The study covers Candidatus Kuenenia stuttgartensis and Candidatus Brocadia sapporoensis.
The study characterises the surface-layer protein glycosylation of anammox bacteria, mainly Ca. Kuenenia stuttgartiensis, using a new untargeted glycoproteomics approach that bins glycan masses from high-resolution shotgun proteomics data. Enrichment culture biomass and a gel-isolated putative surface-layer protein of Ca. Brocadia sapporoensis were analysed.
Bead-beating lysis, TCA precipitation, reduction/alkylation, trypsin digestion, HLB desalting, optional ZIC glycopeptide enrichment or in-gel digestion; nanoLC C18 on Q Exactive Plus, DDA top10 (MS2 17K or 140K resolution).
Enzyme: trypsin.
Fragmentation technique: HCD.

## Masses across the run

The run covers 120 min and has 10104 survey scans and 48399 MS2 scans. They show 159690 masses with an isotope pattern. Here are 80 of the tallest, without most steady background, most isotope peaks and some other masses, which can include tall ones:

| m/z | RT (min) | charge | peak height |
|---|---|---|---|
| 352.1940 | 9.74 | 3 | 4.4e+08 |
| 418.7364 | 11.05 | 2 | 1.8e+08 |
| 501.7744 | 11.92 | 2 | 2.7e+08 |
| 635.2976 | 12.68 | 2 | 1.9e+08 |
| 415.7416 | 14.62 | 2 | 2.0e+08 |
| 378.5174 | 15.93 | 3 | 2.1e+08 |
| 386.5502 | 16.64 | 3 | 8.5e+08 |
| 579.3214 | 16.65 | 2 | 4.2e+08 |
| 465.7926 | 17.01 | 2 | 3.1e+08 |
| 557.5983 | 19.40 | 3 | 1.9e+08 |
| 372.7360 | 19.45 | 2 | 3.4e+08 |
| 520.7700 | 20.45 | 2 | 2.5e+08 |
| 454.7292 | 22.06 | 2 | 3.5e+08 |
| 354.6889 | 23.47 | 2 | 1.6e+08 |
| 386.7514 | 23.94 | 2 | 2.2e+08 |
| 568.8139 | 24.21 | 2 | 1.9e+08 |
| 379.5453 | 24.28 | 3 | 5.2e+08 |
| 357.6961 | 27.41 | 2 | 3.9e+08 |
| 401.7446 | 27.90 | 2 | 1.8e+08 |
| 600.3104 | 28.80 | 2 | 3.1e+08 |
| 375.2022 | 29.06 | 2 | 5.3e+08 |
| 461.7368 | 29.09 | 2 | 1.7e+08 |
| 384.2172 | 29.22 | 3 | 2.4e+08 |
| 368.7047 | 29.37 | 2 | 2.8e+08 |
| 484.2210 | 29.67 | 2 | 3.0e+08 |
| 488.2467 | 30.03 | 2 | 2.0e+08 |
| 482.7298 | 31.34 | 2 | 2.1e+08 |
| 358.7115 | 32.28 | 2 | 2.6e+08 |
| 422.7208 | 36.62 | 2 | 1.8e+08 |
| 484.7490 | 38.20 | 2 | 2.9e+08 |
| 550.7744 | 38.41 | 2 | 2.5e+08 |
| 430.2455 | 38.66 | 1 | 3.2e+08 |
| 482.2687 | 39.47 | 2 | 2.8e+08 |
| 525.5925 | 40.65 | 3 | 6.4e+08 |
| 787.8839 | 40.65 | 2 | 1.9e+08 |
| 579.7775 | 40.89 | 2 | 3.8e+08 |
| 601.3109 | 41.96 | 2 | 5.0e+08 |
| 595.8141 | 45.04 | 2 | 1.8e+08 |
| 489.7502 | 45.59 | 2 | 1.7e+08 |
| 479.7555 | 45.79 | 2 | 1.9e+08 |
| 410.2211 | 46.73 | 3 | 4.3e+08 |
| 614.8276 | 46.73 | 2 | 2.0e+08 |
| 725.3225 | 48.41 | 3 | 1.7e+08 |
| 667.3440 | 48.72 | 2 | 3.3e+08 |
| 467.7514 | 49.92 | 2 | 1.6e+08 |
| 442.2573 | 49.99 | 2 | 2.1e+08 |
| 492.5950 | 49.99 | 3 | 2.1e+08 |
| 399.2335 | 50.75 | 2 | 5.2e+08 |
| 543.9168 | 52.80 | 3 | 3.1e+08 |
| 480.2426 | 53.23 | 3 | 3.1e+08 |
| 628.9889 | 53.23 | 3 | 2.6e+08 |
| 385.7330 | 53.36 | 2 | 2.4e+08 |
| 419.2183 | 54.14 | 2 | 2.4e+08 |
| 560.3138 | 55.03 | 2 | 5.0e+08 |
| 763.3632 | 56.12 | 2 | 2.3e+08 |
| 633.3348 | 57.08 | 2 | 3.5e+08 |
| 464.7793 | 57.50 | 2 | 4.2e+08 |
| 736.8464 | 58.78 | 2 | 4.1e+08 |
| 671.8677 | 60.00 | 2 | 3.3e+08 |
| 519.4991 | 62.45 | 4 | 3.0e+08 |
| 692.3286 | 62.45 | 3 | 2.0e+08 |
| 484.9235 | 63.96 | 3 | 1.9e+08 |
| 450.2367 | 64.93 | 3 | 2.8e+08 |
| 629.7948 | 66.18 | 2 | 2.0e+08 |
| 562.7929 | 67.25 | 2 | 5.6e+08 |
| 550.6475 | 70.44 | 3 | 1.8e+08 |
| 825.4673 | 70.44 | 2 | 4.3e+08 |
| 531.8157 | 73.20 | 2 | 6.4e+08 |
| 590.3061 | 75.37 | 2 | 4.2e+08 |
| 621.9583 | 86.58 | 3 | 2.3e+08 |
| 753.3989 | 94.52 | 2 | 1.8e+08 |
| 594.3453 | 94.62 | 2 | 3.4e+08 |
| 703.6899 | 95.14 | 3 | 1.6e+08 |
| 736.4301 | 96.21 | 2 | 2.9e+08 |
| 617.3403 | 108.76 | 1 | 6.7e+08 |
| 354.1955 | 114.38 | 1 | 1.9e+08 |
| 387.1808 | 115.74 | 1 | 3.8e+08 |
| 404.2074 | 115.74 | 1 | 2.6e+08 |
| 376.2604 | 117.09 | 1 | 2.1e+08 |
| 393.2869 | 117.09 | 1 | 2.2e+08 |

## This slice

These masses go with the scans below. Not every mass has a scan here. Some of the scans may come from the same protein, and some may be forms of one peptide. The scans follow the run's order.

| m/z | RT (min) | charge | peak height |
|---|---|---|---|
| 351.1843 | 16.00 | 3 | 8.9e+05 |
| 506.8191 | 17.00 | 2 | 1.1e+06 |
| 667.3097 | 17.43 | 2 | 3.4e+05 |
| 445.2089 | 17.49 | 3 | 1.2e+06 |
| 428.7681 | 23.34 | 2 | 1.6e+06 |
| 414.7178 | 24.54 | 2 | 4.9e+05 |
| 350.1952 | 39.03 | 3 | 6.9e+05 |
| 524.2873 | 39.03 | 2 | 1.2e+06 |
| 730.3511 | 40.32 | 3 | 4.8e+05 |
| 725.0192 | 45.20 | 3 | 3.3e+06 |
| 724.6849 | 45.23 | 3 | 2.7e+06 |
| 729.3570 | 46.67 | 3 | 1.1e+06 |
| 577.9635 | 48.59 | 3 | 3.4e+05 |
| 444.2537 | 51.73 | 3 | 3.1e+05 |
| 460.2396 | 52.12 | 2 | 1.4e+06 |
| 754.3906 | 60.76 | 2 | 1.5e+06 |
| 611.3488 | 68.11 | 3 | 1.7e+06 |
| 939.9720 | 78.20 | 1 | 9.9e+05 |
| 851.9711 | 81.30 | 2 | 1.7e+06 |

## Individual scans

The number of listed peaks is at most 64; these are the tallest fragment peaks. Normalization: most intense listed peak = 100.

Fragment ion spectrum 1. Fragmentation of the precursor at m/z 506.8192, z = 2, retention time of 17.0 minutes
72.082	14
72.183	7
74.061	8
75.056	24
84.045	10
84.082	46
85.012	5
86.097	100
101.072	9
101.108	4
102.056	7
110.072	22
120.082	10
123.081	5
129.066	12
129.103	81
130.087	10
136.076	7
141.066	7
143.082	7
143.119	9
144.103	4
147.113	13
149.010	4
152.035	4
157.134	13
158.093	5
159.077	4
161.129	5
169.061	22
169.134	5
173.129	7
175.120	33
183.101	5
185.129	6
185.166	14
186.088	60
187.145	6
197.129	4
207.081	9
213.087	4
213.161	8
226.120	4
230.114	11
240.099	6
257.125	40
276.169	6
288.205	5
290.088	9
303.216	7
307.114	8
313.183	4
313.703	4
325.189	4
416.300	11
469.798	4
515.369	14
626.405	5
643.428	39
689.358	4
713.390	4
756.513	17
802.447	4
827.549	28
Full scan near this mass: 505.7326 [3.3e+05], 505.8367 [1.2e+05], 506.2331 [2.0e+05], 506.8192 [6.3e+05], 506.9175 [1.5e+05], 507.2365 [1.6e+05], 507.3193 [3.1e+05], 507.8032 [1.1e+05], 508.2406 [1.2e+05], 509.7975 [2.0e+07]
ID: GQAIQVIKR
Confidence: 0.99
Protein: Asl1-like glycosyl hydrolase catalytic domain-containing protein (KsCSTR_38890, Q1PUP1, Kuenenia stuttgartiensis)
Peak assignments:
* 72.08 = V immonium
* 84.05 = Q-17 immonium
* 84.08 = K-17 immonium
* 86.10 = L/I immonium
* 101.07 = Q immonium
* 101.11 = K immonium
* 157.13 = internal AI-28
* 158.09 = a2
* 169.06 = b2-17
* 175.12 = y1
* 185.13 = internal AI
* 185.17 = internal VI-28
* 186.09 = b2
* 213.16 = internal VI
* 240.10 = b3-17
* 257.13 = b3
* 303.22 = y2
* 313.70 = y5-17^2+
* 416.30 = y3
* 469.80 = y8-17^2+
* 515.37 = y4
* 626.41 = y5-17
* 643.43 = y5
* 756.51 = y6
* 827.55 = y7

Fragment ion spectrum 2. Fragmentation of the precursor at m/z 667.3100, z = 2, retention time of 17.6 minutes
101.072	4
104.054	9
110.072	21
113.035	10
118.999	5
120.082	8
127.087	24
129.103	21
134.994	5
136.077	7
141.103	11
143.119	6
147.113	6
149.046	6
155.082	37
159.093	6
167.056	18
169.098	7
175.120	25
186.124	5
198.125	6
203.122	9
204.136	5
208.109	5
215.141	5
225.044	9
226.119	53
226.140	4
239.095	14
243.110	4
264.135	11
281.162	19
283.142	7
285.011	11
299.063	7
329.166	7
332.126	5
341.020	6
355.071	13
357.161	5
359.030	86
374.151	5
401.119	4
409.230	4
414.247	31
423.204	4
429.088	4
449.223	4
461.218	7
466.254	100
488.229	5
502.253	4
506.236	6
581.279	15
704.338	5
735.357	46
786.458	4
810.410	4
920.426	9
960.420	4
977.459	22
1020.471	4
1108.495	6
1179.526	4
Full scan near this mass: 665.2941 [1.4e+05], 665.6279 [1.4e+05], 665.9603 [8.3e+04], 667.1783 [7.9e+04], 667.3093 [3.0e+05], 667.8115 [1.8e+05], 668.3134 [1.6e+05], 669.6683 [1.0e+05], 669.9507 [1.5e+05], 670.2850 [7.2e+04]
ID: GPAMGGQPGN[Deamidated]GPHR
Confidence: 0.99
Protein: Asl1-like glycosyl hydrolase catalytic domain-containing protein (KsCSTR_38890, Q1PUP1, Kuenenia stuttgartiensis)
Peak assignments:
* 101.07 = Q immonium
* 104.05 = M immonium
* 110.07 = H immonium
* 127.09 = a2
* 141.10 = internal PA-28
* 155.08 = b2
* 169.10 = internal PA
* 175.12 = y1
* 198.13 = a3
* 208.11 = b3-18
* 226.12 = b3
* 243.11 = internal GGQ
* 283.14 = internal GQP
* 329.17 = a4
* 357.16 = b4
* 374.15 = internal MGGQ
* 409.23 = y3
* 449.22 = y4-17
* 466.25 = y4
* 581.28 = y5
* 735.36 = y7
* 920.43 = y9
* 960.42 = y10-17
* 977.46 = y10
* 1108.50 = y11
* 1179.53 = y12

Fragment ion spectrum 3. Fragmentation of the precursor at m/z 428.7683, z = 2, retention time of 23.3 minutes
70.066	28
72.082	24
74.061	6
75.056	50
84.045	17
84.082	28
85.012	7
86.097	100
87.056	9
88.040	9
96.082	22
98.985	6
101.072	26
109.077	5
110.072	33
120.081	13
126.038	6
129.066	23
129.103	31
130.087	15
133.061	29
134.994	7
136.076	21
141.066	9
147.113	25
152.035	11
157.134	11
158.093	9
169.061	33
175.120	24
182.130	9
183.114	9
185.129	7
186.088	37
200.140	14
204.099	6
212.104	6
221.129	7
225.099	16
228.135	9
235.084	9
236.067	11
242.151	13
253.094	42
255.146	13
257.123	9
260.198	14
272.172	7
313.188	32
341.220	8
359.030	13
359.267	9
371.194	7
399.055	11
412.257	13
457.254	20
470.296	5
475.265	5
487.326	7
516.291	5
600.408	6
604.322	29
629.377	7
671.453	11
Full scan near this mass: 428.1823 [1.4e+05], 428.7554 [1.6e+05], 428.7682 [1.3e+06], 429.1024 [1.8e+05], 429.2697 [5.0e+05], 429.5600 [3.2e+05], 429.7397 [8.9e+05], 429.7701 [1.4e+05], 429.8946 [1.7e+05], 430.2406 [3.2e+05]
Against scan 1, the neutral mass is about 156.10 Da lighter. Shared peaks include scan 1's b2 and b3. Shifted by that mass: scan 1's y2 to 147.11 (y1 here), y3 to 260.20 (y2 here), y4 to 359.27 (y3 here), y5 to 487.33 (y4 here), y6 to 600.41 (y5 here).
ID: GQAIQVIK
Confidence: 0.99
Protein: Asl1-like glycosyl hydrolase catalytic domain-containing protein (KsCSTR_38890, Q1PUP1, Kuenenia stuttgartiensis)
Peak assignments:
* 72.08 = V immonium
* 84.05 = Q-17 immonium
* 84.08 = K-17 immonium
* 86.10 = L/I immonium
* 101.07 = Q immonium
* 129.10 = y1-18
* 130.09 = y1-17
* 147.11 = y1
* 158.09 = a2
* 169.06 = b2-17
* 186.09 = b2
* 257.12 = b3
* 260.20 = y2
* 313.19 = internal QAI
* 341.22 = internal IQV
* 359.27 = y3
* 412.26 = internal AIQV
* 470.30 = y4-17
* 487.33 = y4
* 600.41 = y5
* 671.45 = y6

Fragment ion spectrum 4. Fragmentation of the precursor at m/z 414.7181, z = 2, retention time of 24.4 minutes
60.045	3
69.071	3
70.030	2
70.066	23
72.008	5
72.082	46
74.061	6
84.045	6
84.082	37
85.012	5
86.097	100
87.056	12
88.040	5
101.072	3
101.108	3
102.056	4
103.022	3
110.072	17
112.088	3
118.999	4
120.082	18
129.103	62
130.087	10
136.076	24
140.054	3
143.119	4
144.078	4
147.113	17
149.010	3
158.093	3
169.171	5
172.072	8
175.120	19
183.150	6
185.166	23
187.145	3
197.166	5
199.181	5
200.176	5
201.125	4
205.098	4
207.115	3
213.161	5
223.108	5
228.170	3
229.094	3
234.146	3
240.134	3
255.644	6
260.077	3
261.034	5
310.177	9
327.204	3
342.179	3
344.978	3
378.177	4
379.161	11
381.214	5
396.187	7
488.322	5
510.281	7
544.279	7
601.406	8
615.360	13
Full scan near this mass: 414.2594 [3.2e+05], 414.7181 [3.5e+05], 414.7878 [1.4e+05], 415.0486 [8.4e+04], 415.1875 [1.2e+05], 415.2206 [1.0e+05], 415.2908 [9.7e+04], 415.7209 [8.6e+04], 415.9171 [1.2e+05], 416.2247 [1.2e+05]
ID: NGIYAYK
Confidence: 0.95
Protein: Asl1-like glycosyl hydrolase catalytic domain-containing protein (KsCSTR_38890, Q1PUP1, Kuenenia stuttgartiensis)
Peak assignments:
* 84.08 = K-17 immonium
* 86.10 = L/I immonium
* 87.06 = a1
* 101.11 = K immonium
* 129.10 = y1-18
* 130.09 = y1-17
* 136.08 = Y immonium
* 144.08 = a2
* 147.11 = y1
* 172.07 = b2
* 310.18 = y2
* 381.21 = y3
* 544.28 = y4

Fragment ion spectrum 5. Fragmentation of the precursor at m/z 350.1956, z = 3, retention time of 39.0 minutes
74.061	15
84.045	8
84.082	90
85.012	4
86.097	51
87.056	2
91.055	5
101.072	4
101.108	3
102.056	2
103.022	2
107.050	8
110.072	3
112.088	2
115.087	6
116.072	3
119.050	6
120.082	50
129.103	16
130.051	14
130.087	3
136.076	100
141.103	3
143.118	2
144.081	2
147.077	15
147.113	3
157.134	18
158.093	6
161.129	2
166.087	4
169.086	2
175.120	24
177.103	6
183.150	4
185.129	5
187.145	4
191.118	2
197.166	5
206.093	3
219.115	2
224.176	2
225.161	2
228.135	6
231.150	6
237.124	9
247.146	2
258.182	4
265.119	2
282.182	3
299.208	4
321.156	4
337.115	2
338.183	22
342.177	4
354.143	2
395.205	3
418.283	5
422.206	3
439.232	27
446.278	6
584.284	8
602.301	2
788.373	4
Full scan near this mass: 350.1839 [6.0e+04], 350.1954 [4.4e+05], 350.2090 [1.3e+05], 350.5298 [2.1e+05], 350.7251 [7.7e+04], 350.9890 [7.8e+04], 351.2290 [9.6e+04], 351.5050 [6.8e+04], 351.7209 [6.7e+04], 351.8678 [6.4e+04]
ID: KLGFYTYR picked at isotope +1
Confidence: 0.99
Protein: Asl1-like glycosyl hydrolase catalytic domain-containing protein (KsCSTR_38890, Q1PUP1, Kuenenia stuttgartiensis)
Peak assignments:
* 74.06 = T immonium
* 84.08 = K-17 immonium
* 86.10 = L/I immonium
* 101.11 = a1
* 112.09 = R-17 immonium
* 120.08 = F immonium
* 136.08 = Y immonium
* 141.10 = b3-18^2+
* 158.09 = y1-17
* 175.12 = y1
* 224.18 = b2-18
* 225.16 = b2-17
* 237.12 = internal YT-28
* 265.12 = internal YT
* 282.18 = b3-17
* 299.21 = b3
* 321.16 = y2-17
* 338.18 = y2
* 418.28 = a4
* 422.21 = y3-17
* 439.23 = y3
* 446.28 = b4
* 584.28 = y4-18
* 602.30 = y4
* 788.37 = y6-18

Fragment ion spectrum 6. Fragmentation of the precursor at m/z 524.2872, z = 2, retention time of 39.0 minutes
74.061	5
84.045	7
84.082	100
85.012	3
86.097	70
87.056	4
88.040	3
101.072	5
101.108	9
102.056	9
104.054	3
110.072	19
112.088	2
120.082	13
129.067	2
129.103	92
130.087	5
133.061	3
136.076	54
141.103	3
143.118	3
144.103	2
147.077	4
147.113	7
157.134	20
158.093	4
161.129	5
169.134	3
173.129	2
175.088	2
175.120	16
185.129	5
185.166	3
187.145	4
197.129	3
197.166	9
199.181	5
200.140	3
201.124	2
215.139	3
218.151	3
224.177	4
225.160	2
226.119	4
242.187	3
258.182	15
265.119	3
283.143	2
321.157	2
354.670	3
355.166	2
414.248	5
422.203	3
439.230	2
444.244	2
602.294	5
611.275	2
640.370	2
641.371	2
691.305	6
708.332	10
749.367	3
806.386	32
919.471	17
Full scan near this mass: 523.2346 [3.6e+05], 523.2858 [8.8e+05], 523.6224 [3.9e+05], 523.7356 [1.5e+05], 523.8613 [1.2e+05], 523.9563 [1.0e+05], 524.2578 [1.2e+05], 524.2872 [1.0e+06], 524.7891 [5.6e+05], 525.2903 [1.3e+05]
ID: KLGFYTYR
Confidence: 0.99
Protein: Asl1-like glycosyl hydrolase catalytic domain-containing protein (KsCSTR_38890, Q1PUP1, Kuenenia stuttgartiensis)
Peak assignments:
* 74.06 = T immonium
* 84.08 = K-17 immonium
* 86.10 = L/I immonium
* 101.11 = a1
* 112.09 = R-17 immonium
* 120.08 = F immonium
* 136.08 = Y immonium
* 158.09 = y1-17
* 175.12 = y1
* 224.18 = b2-18
* 225.16 = b2-17
* 242.19 = b2
* 321.16 = y2-17
* 422.20 = y3-17
* 439.23 = y3
* 602.29 = y4
* 749.37 = y5
* 806.39 = y6
* 919.47 = y7

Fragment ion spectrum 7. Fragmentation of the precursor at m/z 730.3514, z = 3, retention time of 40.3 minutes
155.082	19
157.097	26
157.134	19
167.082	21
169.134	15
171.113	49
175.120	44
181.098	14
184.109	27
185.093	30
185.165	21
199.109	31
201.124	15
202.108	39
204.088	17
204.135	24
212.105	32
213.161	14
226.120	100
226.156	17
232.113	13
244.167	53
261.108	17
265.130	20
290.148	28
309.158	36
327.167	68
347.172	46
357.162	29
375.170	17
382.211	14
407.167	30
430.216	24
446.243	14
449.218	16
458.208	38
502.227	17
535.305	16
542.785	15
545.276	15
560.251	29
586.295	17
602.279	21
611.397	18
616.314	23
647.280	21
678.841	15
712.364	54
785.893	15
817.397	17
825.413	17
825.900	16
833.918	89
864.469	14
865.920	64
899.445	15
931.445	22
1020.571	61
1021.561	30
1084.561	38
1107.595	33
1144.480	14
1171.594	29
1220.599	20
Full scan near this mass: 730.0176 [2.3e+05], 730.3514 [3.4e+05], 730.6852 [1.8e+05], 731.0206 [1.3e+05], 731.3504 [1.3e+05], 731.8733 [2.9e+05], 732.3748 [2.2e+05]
ID: TPQMPGGYGQSPTGGRPM[Oxidation]QPK picked at isotope +1
Confidence: 0.90
Protein: Asl1-like glycosyl hydrolase catalytic domain-containing protein (KsCSTR_38890, Q1PUP1, Kuenenia stuttgartiensis)
Peak assignments:
* 171.11 = a2
* 181.10 = b2-18
* 199.11 = b2
* 212.11 = internal PGG
* 226.16 = y2-18
* 244.17 = y2
* 309.16 = b3-18
* 327.17 = b3
* 357.16 = internal PQM
* 375.17 = internal PGGY
* 430.22 = a4
* 458.21 = b4
* 542.79 = y10^2+
* 560.25 = internal PGGYGQ
* 586.30 = y11^2+
* 616.31 = y5
* 678.84 = y13^2+
* 817.40 = y16^2+
* 833.92 = y17-64^2+
* 865.92 = y17^2+
* 899.45 = y18-64^2+
* 931.45 = y18^2+
* 1084.56 = y10
* 1107.60 = y11-64
* 1171.59 = y11

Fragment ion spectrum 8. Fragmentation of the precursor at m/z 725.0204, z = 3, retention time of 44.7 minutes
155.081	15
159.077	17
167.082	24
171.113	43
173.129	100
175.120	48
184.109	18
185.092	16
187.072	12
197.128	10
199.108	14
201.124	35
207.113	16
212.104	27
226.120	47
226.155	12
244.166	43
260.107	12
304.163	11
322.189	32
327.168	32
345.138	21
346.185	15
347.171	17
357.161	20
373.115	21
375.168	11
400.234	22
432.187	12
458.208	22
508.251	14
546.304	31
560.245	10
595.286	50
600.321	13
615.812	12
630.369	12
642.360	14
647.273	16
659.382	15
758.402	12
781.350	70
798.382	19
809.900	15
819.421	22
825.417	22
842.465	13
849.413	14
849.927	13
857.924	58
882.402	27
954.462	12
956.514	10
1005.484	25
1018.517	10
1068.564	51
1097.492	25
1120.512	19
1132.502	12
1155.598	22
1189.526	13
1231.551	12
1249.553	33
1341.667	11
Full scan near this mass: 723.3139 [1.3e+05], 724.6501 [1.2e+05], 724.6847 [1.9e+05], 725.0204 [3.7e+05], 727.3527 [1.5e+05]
ID: TPQMPGGYGQSPTGGRPMQPK picked at isotope +1
Confidence: 0.90
Protein: Asl1-like glycosyl hydrolase catalytic domain-containing protein (KsCSTR_38890, Q1PUP1, Kuenenia stuttgartiensis)
Peak assignments:
* 171.11 = a2
* 199.11 = b2
* 212.10 = internal PGG
* 226.16 = y2-18
* 244.17 = y2
* 327.17 = b3
* 357.16 = internal PQM
* 375.17 = internal PGGY
* 432.19 = internal PGGYG
* 458.21 = b4
* 560.25 = internal PGGYGQ
* 600.32 = y5
* 849.41 = y17-17^2+
* 857.92 = y17^2+
* 1068.56 = y10
* 1155.60 = y11

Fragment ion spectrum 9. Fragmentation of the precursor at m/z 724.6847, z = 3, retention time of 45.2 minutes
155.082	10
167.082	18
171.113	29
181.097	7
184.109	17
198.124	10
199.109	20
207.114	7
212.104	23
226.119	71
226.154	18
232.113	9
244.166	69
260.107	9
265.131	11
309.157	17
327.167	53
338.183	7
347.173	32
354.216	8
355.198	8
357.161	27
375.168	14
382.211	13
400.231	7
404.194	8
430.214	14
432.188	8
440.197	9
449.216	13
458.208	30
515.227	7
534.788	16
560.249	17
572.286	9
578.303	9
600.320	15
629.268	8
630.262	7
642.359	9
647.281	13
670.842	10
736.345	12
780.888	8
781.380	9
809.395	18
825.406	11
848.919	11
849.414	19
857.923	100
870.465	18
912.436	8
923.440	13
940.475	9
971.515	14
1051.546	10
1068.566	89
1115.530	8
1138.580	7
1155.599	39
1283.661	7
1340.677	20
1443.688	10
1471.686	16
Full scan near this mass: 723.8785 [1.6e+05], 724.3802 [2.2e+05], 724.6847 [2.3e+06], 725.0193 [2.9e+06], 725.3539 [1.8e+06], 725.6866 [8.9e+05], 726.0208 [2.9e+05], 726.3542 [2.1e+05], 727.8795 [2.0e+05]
ID: TPQMPGGYGQSPTGGRPMQPK
Confidence: 0.99
Protein: Asl1-like glycosyl hydrolase catalytic domain-containing protein (KsCSTR_38890, Q1PUP1, Kuenenia stuttgartiensis)
Peak assignments:
* 155.08 = internal PG
* 171.11 = a2
* 181.10 = b2-18
* 198.12 = internal PQ-28
* 199.11 = b2
* 212.10 = internal PGG
* 226.12 = internal PQ
* 226.15 = y2-18
* 232.11 = internal QM-28
* 244.17 = y2
* 260.11 = internal QM
* 309.16 = b3-18
* 327.17 = b3
* 354.22 = y3-18
* 355.20 = y3-17
* 357.16 = internal PQM
* 375.17 = internal PGGY
* 430.21 = a4
* 432.19 = internal PGGYG
* 440.20 = b4-18
* 458.21 = b4
* 534.79 = y10^2+
* 560.25 = internal PGGYGQ
* 578.30 = y11^2+
* 600.32 = y5
* 670.84 = y13^2+
* 780.89 = y15^2+
* 809.40 = y16^2+
* 848.92 = y17-18^2+
* 849.41 = y17-17^2+
* 857.92 = y17^2+
* 870.47 = y8
* 923.44 = y18^2+
* 971.52 = y9
* 1051.55 = y10-17
* 1068.57 = y10
* 1138.58 = y11-17
* 1155.60 = y11
* 1283.66 = y12
* 1340.68 = y13

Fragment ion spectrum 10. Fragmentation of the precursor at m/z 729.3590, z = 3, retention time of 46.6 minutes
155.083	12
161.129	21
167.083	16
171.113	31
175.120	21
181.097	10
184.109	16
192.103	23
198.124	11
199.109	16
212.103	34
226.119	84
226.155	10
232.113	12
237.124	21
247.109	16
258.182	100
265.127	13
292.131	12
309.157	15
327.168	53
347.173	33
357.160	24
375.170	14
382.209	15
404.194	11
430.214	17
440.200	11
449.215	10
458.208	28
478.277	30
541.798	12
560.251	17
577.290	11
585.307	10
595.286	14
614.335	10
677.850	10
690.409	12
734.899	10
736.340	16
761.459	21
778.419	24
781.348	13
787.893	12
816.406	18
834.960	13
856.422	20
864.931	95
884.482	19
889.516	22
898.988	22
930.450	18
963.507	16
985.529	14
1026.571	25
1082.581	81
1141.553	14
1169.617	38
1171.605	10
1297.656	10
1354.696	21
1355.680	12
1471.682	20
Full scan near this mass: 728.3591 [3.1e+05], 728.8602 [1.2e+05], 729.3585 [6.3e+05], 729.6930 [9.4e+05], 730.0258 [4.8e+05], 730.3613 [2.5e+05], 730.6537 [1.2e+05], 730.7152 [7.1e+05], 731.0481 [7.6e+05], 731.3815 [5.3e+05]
ID: no confident match

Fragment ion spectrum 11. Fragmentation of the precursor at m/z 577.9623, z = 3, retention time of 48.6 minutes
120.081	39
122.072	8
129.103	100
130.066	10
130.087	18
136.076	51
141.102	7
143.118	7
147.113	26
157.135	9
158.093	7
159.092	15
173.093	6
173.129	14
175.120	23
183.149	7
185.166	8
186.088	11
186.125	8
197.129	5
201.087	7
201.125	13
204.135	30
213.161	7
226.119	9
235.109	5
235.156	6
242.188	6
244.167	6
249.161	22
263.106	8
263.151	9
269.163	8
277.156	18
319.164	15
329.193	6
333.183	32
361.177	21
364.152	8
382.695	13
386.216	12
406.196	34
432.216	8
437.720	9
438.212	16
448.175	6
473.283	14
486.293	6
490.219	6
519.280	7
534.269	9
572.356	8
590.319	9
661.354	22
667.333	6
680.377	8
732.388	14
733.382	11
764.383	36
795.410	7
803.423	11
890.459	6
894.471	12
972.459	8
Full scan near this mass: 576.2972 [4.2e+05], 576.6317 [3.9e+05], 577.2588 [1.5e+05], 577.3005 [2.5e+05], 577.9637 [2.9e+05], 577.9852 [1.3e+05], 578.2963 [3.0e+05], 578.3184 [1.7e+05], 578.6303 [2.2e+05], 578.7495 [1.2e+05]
ID: LKNSDWNNVAAISN[Deamidated]GK
Confidence: 0.99
Protein: Asl1-like glycosyl hydrolase catalytic domain-containing protein (KsCSTR_38890, Q1PUP1, Kuenenia stuttgartiensis)
Peak assignments:
* 129.10 = y1-18
* 130.09 = y1-17
* 147.11 = y1
* 159.09 = W immonium
* 186.13 = y2-18
* 204.14 = y2
* 242.19 = b2
* 319.16 = y3
* 406.20 = y4
* 519.28 = y5
* 590.32 = y6
* 661.35 = y7
* 972.46 = b8

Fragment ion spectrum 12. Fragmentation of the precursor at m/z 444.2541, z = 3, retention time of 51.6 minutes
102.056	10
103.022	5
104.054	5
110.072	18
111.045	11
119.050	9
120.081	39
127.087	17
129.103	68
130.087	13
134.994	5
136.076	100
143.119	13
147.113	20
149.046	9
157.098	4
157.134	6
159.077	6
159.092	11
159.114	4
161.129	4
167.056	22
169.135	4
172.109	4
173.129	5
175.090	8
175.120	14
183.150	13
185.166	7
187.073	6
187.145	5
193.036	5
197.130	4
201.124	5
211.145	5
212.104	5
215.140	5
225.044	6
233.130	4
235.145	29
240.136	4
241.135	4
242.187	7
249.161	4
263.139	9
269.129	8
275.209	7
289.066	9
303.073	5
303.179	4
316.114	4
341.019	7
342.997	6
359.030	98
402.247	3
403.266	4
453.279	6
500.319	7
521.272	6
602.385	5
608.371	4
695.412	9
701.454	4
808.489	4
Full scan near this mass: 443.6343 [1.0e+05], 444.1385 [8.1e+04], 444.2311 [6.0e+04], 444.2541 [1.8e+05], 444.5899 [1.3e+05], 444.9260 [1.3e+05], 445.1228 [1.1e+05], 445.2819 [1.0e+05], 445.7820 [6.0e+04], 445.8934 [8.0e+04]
ID: YVYPLSYGIKK
Confidence: 0.95
Protein: Asl1-like glycosyl hydrolase catalytic domain-containing protein (KsCSTR_38890, Q1PUP1, Kuenenia stuttgartiensis)
Peak assignments:
* 129.10 = y1-18
* 130.09 = y1-17
* 136.08 = Y immonium
* 147.11 = y1
* 235.15 = a2
* 263.14 = b2
* 275.21 = y2
* 453.28 = y8^2+
* 695.41 = y6
* 808.49 = y7

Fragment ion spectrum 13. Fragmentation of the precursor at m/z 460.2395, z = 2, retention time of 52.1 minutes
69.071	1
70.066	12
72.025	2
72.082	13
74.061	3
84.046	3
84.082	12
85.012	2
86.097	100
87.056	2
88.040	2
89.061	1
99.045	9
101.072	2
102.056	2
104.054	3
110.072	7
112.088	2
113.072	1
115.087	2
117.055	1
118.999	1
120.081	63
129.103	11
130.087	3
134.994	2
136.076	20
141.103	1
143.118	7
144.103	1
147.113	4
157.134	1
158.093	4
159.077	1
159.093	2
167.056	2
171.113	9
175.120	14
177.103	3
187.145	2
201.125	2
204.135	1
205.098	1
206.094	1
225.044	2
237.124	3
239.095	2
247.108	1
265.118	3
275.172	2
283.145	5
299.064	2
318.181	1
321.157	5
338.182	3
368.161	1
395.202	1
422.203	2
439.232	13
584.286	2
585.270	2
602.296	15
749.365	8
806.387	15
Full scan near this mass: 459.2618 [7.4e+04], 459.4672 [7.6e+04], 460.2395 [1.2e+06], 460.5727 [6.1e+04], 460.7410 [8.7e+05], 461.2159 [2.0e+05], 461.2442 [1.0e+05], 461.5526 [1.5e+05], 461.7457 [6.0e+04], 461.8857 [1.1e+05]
Relative to scan 6, this peptide measures about 128.10 Da lighter. The peaks in common include scan 6's y1, y3, y4, y5 and y6.
ID: LGFYTYR
Confidence: 0.99
Protein: Asl1-like glycosyl hydrolase catalytic domain-containing protein (KsCSTR_38890, Q1PUP1, Kuenenia stuttgartiensis)
Peak assignments:
* 74.06 = T immonium
* 86.10 = L/I immonium
* 112.09 = R-17 immonium
* 120.08 = F immonium
* 136.08 = Y immonium
* 143.12 = a2
* 158.09 = y1-17
* 171.11 = b2
* 175.12 = y1
* 177.10 = internal GF-28
* 205.10 = internal GF
* 237.12 = internal YT-28
* 247.11 = internal YT-18
* 265.12 = internal YT
* 318.18 = b3
* 321.16 = y2-17
* 338.18 = y2
* 368.16 = internal GFY
* 422.20 = y3-17
* 439.23 = y3
* 584.29 = y4-18
* 585.27 = y4-17
* 602.30 = y4
* 749.37 = y5
* 806.39 = y6

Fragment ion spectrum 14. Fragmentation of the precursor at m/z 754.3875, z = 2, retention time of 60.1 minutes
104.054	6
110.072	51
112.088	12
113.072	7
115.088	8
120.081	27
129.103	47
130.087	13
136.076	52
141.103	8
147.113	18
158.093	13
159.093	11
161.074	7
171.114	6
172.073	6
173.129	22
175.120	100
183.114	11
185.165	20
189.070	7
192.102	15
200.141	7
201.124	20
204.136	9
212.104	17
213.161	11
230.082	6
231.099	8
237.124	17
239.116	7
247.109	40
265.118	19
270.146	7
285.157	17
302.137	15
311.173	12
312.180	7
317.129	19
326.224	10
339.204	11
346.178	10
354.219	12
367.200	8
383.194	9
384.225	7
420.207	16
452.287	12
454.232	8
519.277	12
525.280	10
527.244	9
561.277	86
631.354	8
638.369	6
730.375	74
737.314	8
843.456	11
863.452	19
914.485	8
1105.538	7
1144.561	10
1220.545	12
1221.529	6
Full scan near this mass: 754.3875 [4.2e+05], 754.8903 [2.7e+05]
ID: YTVTEAIPNVSEGK
Confidence: 0.99
Protein: Asl1-like glycosyl hydrolase catalytic domain-containing protein (KsCSTR_38890, Q1PUP1, Kuenenia stuttgartiensis)
Peak assignments:
* 129.10 = y1-18
* 130.09 = y1-17
* 136.08 = Y immonium
* 147.11 = y1
* 204.14 = y2
* 237.12 = a2
* 247.11 = b2-18
* 265.12 = b2
* 302.14 = internal TEA
* 311.17 = internal PNV
* 346.18 = b3-18
* 420.21 = y4
* 519.28 = y5
* 527.24 = internal PNVSE
* 730.38 = y7
* 843.46 = y8
* 914.49 = y9

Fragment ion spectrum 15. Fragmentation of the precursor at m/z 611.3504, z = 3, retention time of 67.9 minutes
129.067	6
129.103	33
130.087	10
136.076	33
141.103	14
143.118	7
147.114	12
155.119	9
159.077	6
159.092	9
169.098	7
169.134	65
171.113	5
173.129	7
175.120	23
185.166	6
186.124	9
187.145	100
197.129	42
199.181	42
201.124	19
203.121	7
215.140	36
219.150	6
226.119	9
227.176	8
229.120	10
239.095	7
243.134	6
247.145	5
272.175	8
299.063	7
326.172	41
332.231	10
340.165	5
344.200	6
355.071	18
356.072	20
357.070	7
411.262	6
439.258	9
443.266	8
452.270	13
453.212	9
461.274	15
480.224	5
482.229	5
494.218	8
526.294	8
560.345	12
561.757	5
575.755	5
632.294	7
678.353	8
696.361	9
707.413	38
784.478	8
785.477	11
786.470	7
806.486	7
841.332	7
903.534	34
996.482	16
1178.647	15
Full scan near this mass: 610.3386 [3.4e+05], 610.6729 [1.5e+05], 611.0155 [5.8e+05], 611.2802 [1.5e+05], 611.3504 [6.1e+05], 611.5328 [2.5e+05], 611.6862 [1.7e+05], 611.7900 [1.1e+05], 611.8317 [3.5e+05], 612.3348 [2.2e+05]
ID: TLPVEISSTPVFVEGKK picked at isotope +1
Confidence: 0.99
Protein: Asl1-like glycosyl hydrolase catalytic domain-containing protein (KsCSTR_38890, Q1PUP1, Kuenenia stuttgartiensis)
Peak assignments:
* 129.10 = y1-18
* 130.09 = y1-17
* 147.11 = y1
* 187.15 = a2
* 197.13 = b2-18
* 215.14 = b2
* 326.17 = internal PVE
* 332.23 = y3
* 344.20 = internal PVF
* 411.26 = b4
* 439.26 = internal LPVE
* 443.27 = y4-18
* 452.27 = y8^2+
* 461.27 = y4
* 560.35 = y5
* 707.41 = y6
* 806.49 = y7
* 903.53 = y8
* 1178.65 = y11

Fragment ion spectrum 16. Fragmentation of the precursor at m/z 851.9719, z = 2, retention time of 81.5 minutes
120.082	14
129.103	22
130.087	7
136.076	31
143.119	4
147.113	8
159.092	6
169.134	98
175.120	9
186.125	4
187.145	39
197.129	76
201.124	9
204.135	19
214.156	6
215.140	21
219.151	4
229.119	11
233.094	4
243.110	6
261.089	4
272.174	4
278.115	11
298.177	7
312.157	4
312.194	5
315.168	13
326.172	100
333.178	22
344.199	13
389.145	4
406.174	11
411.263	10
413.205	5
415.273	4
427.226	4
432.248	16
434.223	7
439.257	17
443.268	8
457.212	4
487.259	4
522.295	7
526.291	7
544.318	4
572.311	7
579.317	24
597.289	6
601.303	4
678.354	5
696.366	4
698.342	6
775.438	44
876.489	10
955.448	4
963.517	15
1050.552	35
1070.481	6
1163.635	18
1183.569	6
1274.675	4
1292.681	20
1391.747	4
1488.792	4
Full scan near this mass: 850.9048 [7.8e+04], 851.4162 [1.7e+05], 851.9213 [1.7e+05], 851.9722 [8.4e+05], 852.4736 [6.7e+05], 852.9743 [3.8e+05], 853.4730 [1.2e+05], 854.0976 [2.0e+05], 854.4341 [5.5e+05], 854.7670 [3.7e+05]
ID: TLPVEISSTPVFVEGK
Confidence: 0.99
Protein: Asl1-like glycosyl hydrolase catalytic domain-containing protein (KsCSTR_38890, Q1PUP1, Kuenenia stuttgartiensis)
Peak assignments:
* 120.08 = F immonium
* 129.10 = y1-18
* 130.09 = y1-17
* 147.11 = y1
* 186.13 = y2-18
* 187.15 = a2
* 197.13 = b2-18
* 201.12 = internal IS
* 204.14 = y2
* 215.14 = b2
* 229.12 = internal VE
* 298.18 = internal TPV
* 312.19 = b3
* 315.17 = y3-18
* 326.17 = internal PVE
* 333.18 = y3
* 344.20 = internal PVF
* 411.26 = b4
* 432.25 = y4
* 439.26 = internal LPVE
* 443.27 = internal PVFV
* 522.30 = b5-18
* 526.29 = internal PVEIS
* 572.31 = internal PVFVE
* 579.32 = y5
* 775.44 = y7
* 876.49 = y8
* 963.52 = y9
* 1050.55 = y10
* 1163.64 = y11
* 1274.68 = y12-18
* 1292.68 = y12
* 1391.75 = y13
* 1488.79 = y14

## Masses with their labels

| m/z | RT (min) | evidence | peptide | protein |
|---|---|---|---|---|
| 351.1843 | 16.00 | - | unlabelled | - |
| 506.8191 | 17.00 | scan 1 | GQAIQVIKR | Asl1-like glycosyl hydrolase catalytic domain-containing protein (Q1PUP1) |
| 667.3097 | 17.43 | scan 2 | GPAMGGQPGN[Deamidated]GPHR | Asl1-like glycosyl hydrolase catalytic domain-containing protein (Q1PUP1) |
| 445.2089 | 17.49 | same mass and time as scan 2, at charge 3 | GPAMGGQPGN[Deamidated]GPHR | Asl1-like glycosyl hydrolase catalytic domain-containing protein (Q1PUP1) |
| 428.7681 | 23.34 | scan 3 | GQAIQVIK | Asl1-like glycosyl hydrolase catalytic domain-containing protein (Q1PUP1) |
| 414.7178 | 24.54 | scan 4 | NGIYAYK | Asl1-like glycosyl hydrolase catalytic domain-containing protein (Q1PUP1) |
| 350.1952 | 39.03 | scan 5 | KLGFYTYR picked at isotope +1 | Asl1-like glycosyl hydrolase catalytic domain-containing protein (Q1PUP1) |
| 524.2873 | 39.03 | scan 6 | KLGFYTYR | Asl1-like glycosyl hydrolase catalytic domain-containing protein (Q1PUP1) |
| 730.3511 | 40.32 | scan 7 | TPQMPGGYGQSPTGGRPM[Oxidation]QPK picked at isotope +1 | Asl1-like glycosyl hydrolase catalytic domain-containing protein (Q1PUP1) |
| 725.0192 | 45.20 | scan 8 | TPQMPGGYGQSPTGGRPMQPK picked at isotope +1 | Asl1-like glycosyl hydrolase catalytic domain-containing protein (Q1PUP1) |
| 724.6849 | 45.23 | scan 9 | TPQMPGGYGQSPTGGRPMQPK | Asl1-like glycosyl hydrolase catalytic domain-containing protein (Q1PUP1) |
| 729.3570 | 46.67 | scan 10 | unlabelled | - |
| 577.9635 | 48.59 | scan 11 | LKNSDWNNVAAISN[Deamidated]GK | Asl1-like glycosyl hydrolase catalytic domain-containing protein (Q1PUP1) |
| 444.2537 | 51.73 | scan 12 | YVYPLSYGIKK | Asl1-like glycosyl hydrolase catalytic domain-containing protein (Q1PUP1) |
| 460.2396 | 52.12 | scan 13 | LGFYTYR | Asl1-like glycosyl hydrolase catalytic domain-containing protein (Q1PUP1) |
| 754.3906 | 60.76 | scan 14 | YTVTEAIPNVSEGK | Asl1-like glycosyl hydrolase catalytic domain-containing protein (Q1PUP1) |
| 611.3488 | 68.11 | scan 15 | TLPVEISSTPVFVEGKK picked at isotope +1 | Asl1-like glycosyl hydrolase catalytic domain-containing protein (Q1PUP1) |
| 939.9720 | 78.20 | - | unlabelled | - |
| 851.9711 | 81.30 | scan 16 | TLPVEISSTPVFVEGK | Asl1-like glycosyl hydrolase catalytic domain-containing protein (Q1PUP1) |

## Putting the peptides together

- Scans 1, 2, 3, 4, 5, 6, 7, 8, 9, 11, 12, 13, 14, 15 and 16: 12 peptides of Asl1-like glycosyl hydrolase catalytic domain-containing protein (KsCSTR_38890, Q1PUP1, Kuenenia stuttgartiensis). These scans cover residues 366-385, 426-433, 439-461, 493-506, 527-543 and 577-611 of its 757 residues.